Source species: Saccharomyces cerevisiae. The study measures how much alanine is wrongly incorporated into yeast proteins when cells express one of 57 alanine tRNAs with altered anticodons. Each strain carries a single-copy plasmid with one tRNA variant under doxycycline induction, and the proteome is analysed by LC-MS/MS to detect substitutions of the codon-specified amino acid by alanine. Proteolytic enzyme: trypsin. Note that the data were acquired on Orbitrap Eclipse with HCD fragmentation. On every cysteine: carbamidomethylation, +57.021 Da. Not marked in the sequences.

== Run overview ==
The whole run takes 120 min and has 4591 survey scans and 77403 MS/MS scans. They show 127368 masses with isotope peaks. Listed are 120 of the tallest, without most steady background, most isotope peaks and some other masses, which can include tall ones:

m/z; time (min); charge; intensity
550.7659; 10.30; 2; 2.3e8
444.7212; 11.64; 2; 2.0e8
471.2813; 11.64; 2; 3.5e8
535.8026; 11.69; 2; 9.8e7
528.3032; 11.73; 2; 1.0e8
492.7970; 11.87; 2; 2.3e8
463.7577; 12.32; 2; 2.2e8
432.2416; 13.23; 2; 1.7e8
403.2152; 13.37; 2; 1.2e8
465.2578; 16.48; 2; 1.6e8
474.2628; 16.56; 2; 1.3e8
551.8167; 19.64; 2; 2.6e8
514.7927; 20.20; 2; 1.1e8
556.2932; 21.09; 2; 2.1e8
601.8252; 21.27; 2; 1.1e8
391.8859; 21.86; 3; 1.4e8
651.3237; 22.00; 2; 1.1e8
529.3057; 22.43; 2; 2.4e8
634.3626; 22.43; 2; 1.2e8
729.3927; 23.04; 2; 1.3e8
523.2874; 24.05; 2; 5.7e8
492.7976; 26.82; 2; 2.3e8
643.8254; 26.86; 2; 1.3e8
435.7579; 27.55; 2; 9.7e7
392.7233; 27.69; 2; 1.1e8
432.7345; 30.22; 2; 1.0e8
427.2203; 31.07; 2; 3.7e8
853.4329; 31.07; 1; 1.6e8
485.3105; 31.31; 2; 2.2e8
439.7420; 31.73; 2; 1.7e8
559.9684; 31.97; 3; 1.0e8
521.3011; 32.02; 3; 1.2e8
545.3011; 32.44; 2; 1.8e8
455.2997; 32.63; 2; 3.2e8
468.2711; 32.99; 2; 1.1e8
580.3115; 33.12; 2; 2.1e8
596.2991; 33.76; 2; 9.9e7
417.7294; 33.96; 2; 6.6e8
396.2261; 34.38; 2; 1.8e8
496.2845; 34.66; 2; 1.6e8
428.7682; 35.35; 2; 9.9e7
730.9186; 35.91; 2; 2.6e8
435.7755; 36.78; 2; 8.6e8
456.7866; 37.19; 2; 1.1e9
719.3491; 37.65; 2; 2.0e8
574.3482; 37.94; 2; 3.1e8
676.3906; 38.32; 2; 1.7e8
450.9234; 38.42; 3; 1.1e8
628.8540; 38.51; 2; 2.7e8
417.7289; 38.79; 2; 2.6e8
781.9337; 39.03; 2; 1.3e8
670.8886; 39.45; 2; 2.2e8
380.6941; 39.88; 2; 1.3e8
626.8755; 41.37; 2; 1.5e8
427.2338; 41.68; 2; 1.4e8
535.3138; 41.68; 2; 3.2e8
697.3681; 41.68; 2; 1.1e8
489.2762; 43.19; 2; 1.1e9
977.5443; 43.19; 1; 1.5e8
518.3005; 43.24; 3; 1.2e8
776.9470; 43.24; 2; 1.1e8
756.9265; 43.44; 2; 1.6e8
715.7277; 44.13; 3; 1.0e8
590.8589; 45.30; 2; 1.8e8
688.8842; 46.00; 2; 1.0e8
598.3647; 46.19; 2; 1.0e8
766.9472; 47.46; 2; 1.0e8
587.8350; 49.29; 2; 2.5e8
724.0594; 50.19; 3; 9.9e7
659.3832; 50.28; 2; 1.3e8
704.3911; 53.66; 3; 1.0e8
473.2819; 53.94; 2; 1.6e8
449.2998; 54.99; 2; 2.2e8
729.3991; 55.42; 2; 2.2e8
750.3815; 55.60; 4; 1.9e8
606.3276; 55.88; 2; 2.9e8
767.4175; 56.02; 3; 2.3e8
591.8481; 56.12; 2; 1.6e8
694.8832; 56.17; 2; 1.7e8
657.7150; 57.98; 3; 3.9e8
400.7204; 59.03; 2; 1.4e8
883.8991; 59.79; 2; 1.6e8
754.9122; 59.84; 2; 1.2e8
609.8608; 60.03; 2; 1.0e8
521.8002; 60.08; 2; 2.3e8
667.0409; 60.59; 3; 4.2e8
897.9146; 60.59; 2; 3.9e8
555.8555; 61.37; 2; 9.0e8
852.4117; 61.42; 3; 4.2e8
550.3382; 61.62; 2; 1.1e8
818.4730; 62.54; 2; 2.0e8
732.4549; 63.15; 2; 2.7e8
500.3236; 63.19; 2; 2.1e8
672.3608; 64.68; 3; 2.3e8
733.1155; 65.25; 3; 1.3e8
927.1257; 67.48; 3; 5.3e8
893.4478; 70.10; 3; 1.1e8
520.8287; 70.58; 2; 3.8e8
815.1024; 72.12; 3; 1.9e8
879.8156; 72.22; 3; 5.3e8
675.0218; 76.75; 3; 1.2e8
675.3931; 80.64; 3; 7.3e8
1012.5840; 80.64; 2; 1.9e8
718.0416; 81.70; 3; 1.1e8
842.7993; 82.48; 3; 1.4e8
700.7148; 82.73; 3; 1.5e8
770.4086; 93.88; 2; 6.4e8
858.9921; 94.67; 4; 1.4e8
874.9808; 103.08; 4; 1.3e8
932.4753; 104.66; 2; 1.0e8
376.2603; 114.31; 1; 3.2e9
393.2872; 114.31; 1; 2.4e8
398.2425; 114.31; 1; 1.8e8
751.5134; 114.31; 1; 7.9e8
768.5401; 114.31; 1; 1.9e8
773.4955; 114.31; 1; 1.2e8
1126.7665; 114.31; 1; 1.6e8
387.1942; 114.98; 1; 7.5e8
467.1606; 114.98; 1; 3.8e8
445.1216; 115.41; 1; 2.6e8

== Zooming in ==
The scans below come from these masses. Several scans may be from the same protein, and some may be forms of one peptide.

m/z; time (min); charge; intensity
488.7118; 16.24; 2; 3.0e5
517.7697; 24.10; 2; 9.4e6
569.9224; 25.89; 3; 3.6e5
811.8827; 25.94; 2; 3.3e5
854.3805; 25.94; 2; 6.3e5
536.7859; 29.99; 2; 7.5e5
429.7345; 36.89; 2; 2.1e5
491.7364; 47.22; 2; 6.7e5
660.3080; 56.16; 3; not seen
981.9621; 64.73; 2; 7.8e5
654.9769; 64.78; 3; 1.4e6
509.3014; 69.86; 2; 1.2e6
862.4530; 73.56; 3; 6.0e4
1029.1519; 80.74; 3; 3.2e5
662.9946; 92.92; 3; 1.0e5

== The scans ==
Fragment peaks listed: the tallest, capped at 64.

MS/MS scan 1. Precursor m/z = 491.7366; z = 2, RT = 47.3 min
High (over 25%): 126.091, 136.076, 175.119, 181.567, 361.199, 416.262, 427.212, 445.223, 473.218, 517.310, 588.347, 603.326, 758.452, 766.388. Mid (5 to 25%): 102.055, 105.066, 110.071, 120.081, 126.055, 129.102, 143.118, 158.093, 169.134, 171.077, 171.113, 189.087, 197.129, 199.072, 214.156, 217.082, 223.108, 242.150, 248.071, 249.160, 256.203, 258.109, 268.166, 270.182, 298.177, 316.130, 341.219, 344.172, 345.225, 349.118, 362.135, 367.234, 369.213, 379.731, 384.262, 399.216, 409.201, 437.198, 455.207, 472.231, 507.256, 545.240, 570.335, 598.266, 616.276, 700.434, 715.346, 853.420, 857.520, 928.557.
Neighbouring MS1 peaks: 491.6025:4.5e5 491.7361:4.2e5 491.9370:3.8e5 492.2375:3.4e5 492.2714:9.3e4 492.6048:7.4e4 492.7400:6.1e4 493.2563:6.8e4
Fragment annotation:
175.119  y1 +R
361.199  y2 +W
603.326  y4 +LE
766.388  y5 +Y
853.420  y6 +S
427.212  y6(2+)
217.082  b2 +ES
158.093  y1-17
344.172  y2-17
472.231  y3-18
473.218  y3-17
199.072  b2-18
362.135  b3-18
102.055  a1
189.087  a2
136.076  Imm-Y
Top hit: ESYLEWR [99%]

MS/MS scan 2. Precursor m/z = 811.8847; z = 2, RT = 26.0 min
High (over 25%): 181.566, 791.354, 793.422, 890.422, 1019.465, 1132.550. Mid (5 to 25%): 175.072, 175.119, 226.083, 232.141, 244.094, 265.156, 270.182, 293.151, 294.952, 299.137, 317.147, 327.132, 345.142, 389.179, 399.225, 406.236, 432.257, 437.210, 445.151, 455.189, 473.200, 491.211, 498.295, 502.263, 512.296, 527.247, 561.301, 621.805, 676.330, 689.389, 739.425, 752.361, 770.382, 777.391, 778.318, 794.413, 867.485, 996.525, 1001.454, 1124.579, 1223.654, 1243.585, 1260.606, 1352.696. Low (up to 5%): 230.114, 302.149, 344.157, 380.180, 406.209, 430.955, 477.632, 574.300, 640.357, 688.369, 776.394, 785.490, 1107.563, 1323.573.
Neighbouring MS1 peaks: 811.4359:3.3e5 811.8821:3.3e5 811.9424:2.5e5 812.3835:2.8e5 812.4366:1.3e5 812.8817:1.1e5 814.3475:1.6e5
Fragment annotation:
175.119  y1 +R
432.257  y3 +SK[Acetyl]
561.301  y4 +E
676.330  y5 +D
791.354  y6 +D
890.422  y7 +V
1019.465  y8 +E
1132.550  y9 +I
1260.606  y10 +Q
175.072  b2 +SS
491.211  b5 +STQ
1001.454  y8-18
1243.585  y10-17
621.805  y10-18(2+)
244.094  b3-18
345.142  b4-18
473.200  b5-18
230.114  int. TQ
299.137  int. STQ-18
317.147  int. STQ
Top hit: SSSTQIEVDDESK[Acetyl]R [99%]

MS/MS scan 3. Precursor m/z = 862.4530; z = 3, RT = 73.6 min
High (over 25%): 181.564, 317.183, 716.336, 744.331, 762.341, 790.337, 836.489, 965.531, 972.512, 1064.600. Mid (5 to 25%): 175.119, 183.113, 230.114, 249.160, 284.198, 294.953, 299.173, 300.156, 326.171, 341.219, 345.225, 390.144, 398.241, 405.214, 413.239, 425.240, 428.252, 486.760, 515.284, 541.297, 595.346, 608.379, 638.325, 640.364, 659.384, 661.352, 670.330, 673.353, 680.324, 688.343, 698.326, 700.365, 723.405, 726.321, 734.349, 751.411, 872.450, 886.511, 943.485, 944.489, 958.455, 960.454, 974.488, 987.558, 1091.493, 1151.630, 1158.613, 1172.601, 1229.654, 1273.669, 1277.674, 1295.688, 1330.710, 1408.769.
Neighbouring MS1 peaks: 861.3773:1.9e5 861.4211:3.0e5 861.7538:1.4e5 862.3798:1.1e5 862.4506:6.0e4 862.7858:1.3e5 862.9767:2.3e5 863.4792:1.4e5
Fragment annotation:
175.119  y1 +R
345.225  y3 +AV
659.384  y6 +NSL
886.511  y8 +NI
987.558  y9 +T
1229.654  y11 +NQ
1330.710  y12 +T
405.214  b3 +LYQ
670.330  b11-17(2+)
249.160  a2
Top hit: LYQVEYAFK[Acetyl]ATNQTNINSLAVR [90%]

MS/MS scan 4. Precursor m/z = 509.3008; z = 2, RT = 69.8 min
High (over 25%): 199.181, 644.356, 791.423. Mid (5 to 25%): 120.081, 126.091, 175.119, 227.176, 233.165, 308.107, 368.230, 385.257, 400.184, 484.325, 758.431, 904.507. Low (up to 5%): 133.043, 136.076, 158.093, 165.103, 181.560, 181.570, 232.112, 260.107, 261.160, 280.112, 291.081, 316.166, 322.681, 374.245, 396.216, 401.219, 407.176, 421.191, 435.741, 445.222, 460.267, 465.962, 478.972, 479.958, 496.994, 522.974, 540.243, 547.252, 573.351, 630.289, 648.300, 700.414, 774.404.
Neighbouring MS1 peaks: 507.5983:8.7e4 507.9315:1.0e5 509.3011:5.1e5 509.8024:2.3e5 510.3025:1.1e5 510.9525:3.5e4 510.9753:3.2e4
Fragment annotation:
175.119  y1 +R
385.257  y3 +PL
484.325  y4 +V
644.356  y5 +C
322.681  y5(2+)
791.423  y6 +F
396.216  y6(2+)
904.507  y7 +L
227.176  b2 +IL
374.245  b3 +F
158.093  y1-17
368.230  y3-17
774.404  y6-17
199.181  a2
232.112  int. CV-28
233.165  int. LF-28
260.107  int. CV
261.160  int. LF
280.112  int. FC-28
308.107  int. FC
407.176  int. FCV
421.191  int. LFC
120.081  Imm-F
133.043  Imm-C(cam)
Top hit: ILFCVPLR [99%]

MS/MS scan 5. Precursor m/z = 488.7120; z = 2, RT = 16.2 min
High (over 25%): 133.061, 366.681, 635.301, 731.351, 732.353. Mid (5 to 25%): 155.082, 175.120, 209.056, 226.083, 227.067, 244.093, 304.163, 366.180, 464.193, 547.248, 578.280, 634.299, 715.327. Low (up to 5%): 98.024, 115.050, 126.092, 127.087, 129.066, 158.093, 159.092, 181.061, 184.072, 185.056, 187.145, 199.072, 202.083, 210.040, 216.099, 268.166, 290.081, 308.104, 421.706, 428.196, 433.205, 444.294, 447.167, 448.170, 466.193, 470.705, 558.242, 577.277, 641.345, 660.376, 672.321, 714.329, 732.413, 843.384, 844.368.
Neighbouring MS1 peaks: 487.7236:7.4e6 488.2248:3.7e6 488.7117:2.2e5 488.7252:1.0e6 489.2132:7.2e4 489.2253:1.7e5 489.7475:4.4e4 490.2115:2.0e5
Fragment annotation:
175.120  y1 +R
304.163  y2 +E
433.205  y3 +E
547.248  y4 +N
244.093  b2 +DQ
158.093  y1-17
843.384  y6-18
844.368  y6-17
226.083  b2-18
227.067  b2-17
216.099  a2
159.092  Imm-W
Top hit: DQWNEER [99%]

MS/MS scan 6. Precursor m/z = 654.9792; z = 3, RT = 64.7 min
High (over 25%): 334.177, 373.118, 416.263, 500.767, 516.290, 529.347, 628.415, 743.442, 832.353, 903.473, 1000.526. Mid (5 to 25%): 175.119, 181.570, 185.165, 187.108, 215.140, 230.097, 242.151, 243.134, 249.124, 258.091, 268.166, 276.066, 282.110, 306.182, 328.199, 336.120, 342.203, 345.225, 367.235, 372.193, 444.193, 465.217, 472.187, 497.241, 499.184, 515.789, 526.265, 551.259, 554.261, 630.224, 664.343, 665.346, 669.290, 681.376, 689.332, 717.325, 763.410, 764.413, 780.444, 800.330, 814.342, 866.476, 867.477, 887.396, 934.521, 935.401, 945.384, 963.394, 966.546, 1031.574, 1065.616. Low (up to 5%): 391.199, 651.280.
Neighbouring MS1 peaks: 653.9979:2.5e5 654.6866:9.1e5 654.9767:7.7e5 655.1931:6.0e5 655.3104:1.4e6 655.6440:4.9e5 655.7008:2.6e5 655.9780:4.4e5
Fragment annotation:
175.119  y1 +R
345.225  y2 +K[Acetyl]
416.263  y3 +A
529.347  y4 +L
628.415  y5 +V
743.442  y6 +D
903.473  y7 +C
1000.526  y8 +P
500.767  y8(2+)
334.177  b2 +YK[Acetyl]
497.241  b3 +Y
249.124  b3(2+)
554.261  b4 +G
717.325  b5 +Y
832.353  b6 +D
963.394  b7 +M
328.199  y2-17
814.342  b6-18
945.384  b7-18
306.182  a2
526.265  a4
689.332  a5
935.401  a7
230.097  int. PC-28
242.151  int. AK[Acetyl]
258.091  int. PC
276.066  int. CD
336.120  int. GYD
373.118  int. PCD
391.199  int. K[Acetyl]YG
472.187  int. PCDV
499.184  int. YGYD
Top hit: YK[Acetyl]YGYDMPCDVLAK[Acetyl]R [85%]; else something else [15%]

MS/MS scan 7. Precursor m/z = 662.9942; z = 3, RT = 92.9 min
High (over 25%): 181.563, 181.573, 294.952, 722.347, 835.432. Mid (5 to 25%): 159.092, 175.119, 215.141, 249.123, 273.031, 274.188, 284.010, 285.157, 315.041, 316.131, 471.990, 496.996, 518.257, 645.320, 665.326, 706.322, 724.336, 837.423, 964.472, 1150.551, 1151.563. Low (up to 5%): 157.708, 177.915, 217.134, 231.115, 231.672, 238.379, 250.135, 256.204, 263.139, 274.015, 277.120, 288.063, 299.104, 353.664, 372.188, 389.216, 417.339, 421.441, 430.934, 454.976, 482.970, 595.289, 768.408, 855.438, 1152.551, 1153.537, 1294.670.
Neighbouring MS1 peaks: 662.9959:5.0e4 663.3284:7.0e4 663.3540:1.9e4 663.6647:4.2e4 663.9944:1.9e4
Fragment annotation:
175.119  y1 +R
274.188  y2 +V
389.216  y3 +D
518.257  y4 +E
665.326  y5 +F
722.347  y6 +G
835.432  y7 +I
964.472  y8 +E
1150.551  y9 +W
277.120  b2 +EF
724.336  b5 +YNK[Acetyl]
837.423  b6 +I
1152.551  b8 +WE
372.188  y3-17
706.322  b5-18
353.664  b5-18(2+)
249.123  a2
285.157  int. NK[Acetyl]
316.131  int. WE
595.289  int. FYNK[Acetyl]
159.092  Imm-W
1151.563  y9 iso1
Top hit: EFYNK[Acetyl]IWEIGFEDVR [99%]

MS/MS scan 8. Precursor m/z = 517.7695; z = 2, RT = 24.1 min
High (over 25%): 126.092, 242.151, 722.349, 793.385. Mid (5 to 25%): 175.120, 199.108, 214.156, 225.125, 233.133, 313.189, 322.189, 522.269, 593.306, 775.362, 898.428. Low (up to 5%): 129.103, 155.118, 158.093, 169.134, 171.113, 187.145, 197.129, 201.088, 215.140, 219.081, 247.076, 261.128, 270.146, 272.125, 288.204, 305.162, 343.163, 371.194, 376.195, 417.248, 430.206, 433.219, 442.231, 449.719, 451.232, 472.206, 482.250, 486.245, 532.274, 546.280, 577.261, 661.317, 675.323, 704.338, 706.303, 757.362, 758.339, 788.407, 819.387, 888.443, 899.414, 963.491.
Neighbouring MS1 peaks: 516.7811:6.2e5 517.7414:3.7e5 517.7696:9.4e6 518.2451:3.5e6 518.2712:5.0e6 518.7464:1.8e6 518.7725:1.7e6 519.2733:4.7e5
Fragment annotation:
175.120  y1 +R
322.189  y2 +F
451.232  y3 +E
522.269  y4 +A
593.306  y5 +A
722.349  y6 +E
793.385  y7 +A
963.491  y8 +K[Acetyl]
482.250  y8(2+)
242.151  b2 +AK[Acetyl]
313.189  b3 +A
442.231  b4 +E
158.093  y1-17
305.162  y2-17
433.219  y3-18
704.338  y6-18
225.125  b2-17
214.156  a2
201.088  int. AE
272.125  int. AEA
343.163  int. AEAA
371.194  int. K[Acetyl]AE
126.092  Imm-K(ac)-17
Top hit: AK[Acetyl]AEAAEFR [99%]

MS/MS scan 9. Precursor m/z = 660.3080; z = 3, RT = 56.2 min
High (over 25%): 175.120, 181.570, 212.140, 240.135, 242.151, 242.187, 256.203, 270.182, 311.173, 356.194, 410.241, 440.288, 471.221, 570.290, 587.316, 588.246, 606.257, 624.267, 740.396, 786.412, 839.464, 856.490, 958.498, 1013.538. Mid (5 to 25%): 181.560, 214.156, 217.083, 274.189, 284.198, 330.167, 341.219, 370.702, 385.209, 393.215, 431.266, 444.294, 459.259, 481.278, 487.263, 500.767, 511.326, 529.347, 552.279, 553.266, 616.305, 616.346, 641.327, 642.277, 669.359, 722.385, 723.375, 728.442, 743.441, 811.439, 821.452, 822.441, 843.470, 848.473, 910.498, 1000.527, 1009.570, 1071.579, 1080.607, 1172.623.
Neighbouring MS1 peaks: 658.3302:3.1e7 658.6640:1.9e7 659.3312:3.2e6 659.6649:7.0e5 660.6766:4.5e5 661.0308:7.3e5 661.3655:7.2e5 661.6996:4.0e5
Fragment annotation:
175.120  y1 +R
529.347  y4 +LAK[Acetyl]
743.441  y6 +DV
1000.527  y8 +PC
500.767  y8(2+)
Top hit: YK[Acetyl]YGYDM[Oxidation]PCDVLAK[Acetyl]R [35%]; else something else [65%]

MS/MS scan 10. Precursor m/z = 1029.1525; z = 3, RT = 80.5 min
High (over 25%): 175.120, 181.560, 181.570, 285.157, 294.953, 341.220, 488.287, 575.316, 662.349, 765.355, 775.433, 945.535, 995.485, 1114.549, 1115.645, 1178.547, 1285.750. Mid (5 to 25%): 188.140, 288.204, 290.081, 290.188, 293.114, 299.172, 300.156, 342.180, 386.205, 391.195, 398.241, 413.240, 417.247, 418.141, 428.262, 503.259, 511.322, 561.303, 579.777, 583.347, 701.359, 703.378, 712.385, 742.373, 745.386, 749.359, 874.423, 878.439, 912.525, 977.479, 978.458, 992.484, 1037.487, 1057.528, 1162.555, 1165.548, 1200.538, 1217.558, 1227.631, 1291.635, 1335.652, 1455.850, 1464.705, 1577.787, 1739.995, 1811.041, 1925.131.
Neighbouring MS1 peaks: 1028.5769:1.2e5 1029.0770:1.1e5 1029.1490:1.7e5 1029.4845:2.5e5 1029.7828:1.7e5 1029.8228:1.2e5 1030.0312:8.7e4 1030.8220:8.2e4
Fragment annotation:
175.120  y1 +R
503.259  y4 +AQE
745.386  y6 +LE
874.423  y7 +E
1037.487  y8 +Y
1165.548  y9 +Q
1335.652  y10 +K[Acetyl]
1464.705  y11 +E
1577.787  y12 +L
290.081  b2 +CE
418.141  b3 +Q
Top hit: CEQWYSEQLNK[Acetyl]LEK[Acetyl]QYELEAQER [30%]; else something else [70%]

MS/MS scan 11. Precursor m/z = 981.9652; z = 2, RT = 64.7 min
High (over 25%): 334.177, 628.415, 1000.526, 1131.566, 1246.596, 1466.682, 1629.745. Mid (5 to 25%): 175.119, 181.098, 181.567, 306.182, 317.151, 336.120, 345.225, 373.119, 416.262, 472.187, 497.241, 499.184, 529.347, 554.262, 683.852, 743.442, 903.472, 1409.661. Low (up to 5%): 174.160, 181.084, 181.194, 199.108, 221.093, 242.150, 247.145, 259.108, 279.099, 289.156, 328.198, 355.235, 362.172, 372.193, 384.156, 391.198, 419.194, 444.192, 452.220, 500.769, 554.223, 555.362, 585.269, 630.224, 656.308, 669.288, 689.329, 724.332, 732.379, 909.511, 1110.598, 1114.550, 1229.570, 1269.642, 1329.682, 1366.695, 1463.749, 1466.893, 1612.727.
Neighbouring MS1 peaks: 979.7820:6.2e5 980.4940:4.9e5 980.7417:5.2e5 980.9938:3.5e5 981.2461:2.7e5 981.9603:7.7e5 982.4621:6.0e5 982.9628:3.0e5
Same neutral mass as scan 6, at another charge and at about the same time. Recurring here: scan 6's y2, y3, y4, y5, y6, y7, y8 and y8(2+).
Fragment annotation:
175.119  y1 +R
345.225  y2 +K[Acetyl]
416.262  y3 +A
529.347  y4 +L
628.415  y5 +V
743.442  y6 +D
903.472  y7 +C
1000.526  y8 +P
500.769  y8(2+)
1131.566  y9 +M
1246.596  y10 +D
1409.661  y11 +Y
1466.682  y12 +G
1629.745  y13 +Y
334.177  b2 +YK[Acetyl]
497.241  b3 +Y
554.262  b4 +G
328.198  y2-17
1114.550  y9-17
1229.570  y10-17
1612.727  y13-17
317.151  b2-17
306.182  a2
221.093  int. YG
242.150  int. AK[Acetyl]
279.099  int. YD
336.120  int. GYD
355.235  int. LAK[Acetyl]
373.119  int. PCD
384.156  int. YGY
391.198  int. K[Acetyl]YG
472.187  int. PCDV
499.184  int. YGYD
585.269  int. PCDVL
656.308  int. PCDVLA
Top hit: YK[Acetyl]YGYDMPCDVLAK[Acetyl]R [90%]

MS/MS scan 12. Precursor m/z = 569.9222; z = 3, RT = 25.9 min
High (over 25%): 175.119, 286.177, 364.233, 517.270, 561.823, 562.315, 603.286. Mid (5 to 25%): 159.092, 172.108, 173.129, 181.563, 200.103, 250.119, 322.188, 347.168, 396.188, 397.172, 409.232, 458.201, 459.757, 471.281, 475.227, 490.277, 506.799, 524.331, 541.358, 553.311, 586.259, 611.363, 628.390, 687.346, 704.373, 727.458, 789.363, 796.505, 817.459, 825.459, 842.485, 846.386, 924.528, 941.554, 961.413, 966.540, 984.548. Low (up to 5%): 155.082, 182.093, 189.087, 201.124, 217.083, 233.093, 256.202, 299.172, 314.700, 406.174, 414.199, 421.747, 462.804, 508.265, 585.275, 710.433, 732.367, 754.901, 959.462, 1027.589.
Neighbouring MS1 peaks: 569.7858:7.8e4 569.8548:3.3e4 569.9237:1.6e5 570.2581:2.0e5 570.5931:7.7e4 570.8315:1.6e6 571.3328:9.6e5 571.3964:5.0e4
Fragment annotation:
175.119  y1 +R
347.168  y3 +GD
475.227  y4 +Q
603.286  y5 +Q
789.363  y6 +W
846.386  y7 +G
961.413  y8 +D
406.174  b3 +NYQ
458.201  y4-17
585.275  y5-18
586.259  y5-17
250.119  a2
159.092  Imm-W
Top hit: NYQGNK[Acetyl]DGWQQGDR [99%]

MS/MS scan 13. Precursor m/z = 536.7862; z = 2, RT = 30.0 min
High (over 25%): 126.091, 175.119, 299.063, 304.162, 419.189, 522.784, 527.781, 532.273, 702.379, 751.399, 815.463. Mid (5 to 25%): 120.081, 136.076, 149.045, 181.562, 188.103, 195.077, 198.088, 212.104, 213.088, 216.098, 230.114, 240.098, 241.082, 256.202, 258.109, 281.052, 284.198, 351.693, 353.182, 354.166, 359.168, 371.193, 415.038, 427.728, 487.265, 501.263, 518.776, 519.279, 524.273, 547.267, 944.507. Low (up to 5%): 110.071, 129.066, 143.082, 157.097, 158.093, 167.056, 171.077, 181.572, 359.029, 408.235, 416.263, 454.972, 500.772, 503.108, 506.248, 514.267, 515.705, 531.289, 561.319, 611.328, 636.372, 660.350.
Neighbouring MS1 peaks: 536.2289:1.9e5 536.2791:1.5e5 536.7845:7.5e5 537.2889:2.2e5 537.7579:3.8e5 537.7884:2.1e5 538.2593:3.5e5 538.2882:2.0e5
Fragment annotation:
175.119  y1 +R
304.162  y2 +E
419.189  y3 +D
532.273  y4 +L
702.379  y5 +K[Acetyl]
351.693  y5(2+)
815.463  y6 +L
408.235  y6(2+)
944.507  y7 +E
258.109  b2 +QE
371.193  b3 +L
158.093  y1-17
514.267  y4-18
240.098  b2-18
241.082  b2-17
353.182  b3-18
354.166  b3-17
524.273  b4-17
636.372  b5-18
751.399  b6-18
230.114  a2
527.781  parent-18(2+)
256.202  int. LK[Acetyl]-28
284.198  int. LK[Acetyl]
126.091  Imm-K(ac)-17
Top hit: QELK[Acetyl]LDER [99%]

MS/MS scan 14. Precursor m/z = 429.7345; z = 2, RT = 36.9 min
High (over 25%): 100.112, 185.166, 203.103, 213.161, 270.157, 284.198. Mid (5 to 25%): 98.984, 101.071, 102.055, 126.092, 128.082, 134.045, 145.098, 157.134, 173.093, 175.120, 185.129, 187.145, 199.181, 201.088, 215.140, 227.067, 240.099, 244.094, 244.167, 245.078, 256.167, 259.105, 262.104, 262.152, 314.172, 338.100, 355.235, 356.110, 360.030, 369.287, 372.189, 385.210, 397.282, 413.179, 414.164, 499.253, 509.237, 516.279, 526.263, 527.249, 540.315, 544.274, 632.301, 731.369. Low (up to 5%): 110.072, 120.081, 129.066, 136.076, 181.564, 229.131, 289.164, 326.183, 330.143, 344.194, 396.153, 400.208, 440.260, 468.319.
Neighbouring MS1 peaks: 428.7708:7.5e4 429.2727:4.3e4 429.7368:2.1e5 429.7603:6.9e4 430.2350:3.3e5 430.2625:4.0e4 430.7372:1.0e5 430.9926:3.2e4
Fragment annotation:
134.045  y1 +D
262.104  y2 +Q
213.161  b2 +LV
284.198  b3 +A
397.282  b4 +I
468.319  b5 +A
244.094  y2-18
245.078  y2-17
185.166  a2
369.287  a4
256.167  int. AIA
314.172  int. IAE
355.235  int. VAIA
385.210  int. AIAE
101.071  Imm-Q
102.055  Imm-E
Top hit: LVAIAEQD [99%]

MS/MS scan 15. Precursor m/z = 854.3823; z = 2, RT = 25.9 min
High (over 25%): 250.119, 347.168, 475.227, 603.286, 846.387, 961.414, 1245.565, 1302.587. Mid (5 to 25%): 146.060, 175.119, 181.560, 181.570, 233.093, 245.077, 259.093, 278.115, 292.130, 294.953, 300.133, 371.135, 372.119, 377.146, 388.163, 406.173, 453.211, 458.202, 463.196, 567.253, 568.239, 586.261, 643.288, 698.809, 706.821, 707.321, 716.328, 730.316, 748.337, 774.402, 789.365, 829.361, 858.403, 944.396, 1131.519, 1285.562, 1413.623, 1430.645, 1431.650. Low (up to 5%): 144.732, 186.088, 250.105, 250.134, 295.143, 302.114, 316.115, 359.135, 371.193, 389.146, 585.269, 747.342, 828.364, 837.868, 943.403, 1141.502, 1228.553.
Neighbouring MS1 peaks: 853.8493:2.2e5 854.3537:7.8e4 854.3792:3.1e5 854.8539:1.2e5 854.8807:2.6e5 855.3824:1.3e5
Same neutral mass as scan 12, in a different charge state and at about the same time. The peaks in common include that scan's b3, y1, y3, y4, y5, y6, y7 and y8.
Fragment annotation:
175.119  y1 +R
347.168  y3 +GD
475.227  y4 +Q
603.286  y5 +Q
789.365  y6 +W
846.387  y7 +G
961.414  y8 +D
1131.519  y9 +K[Acetyl]
1245.565  y10 +N
1302.587  y11 +G
1430.645  y12 +Q
278.115  b2 +NY
406.173  b3 +Q
463.196  b4 +G
747.342  b6 +NK[Acetyl]
458.202  y4-17
586.261  y5-17
829.361  y7-17
943.403  y8-18
944.396  y8-17
1285.562  y11-17
643.288  y11-17(2+)
1413.623  y12-17
706.821  y12-18(2+)
388.163  b3-18
389.146  b3-17
730.316  b6-17
250.119  a2
186.088  int. QG
292.130  int. YQ
300.133  int. QGN
359.135  int. DGW
707.321  y12-18(2+) iso1
1431.650  y12 iso1
Top hit: NYQGNK[Acetyl]DGWQQGDR [99%]

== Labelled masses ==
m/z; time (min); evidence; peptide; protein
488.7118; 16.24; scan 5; DQWNEER; ANP1
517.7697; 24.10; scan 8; AK[Acetyl]AEAAEFR; SCL1
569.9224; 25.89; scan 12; NYQGNK[Acetyl]DGWQQGDR; ANP1
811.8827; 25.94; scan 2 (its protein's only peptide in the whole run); SSSTQIEVDDESK[Acetyl]R; YEH1 (rests on one peptide)
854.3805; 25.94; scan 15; NYQGNK[Acetyl]DGWQQGDR; ANP1
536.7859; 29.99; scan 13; QELK[Acetyl]LDER; GIR2
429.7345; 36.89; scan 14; LVAIAEQD; SCL1
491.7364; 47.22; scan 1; ESYLEWR; GIR2
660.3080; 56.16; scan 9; YK[Acetyl]YGYDM[Oxidation]PCDVLAK[Acetyl]R (only a guess); SCL1, if the peptide is right
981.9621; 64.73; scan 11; YK[Acetyl]YGYDMPCDVLAK[Acetyl]R; SCL1
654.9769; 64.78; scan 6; YK[Acetyl]YGYDMPCDVLAK[Acetyl]R; SCL1
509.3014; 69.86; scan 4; ILFCVPLR; ANP1
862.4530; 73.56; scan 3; LYQVEYAFK[Acetyl]ATNQTNINSLAVR; SCL1
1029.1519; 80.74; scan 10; CEQWYSEQLNK[Acetyl]LEK[Acetyl]QYELEAQER (only a guess); GIR2, if the peptide is right
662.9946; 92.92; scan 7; EFYNK[Acetyl]IWEIGFEDVR; ANP1

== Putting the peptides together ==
- Scans 1 and 13: 2 peptides of Protein GIR2 (GIR2, Q03768). These scans cover residues 194-200 and 205-212 of its 265 residues. Scan 10 may belong here too.
- Scans 3, 6, 8, 11 and 14: 4 peptides of Proteasome subunit alpha type-1 (SCL1, P21243). These scans cover residues 25-46, 97-120 and 245-252 of its 252 residues. Scan 9 may belong here too.
- Scans 4, 5, 7, 12 and 15: 4 peptides of Mannan polymerase II complex ANP1 subunit (ANP1, P32629). These scans cover residues 69-90 and 384-405 of its 500 residues.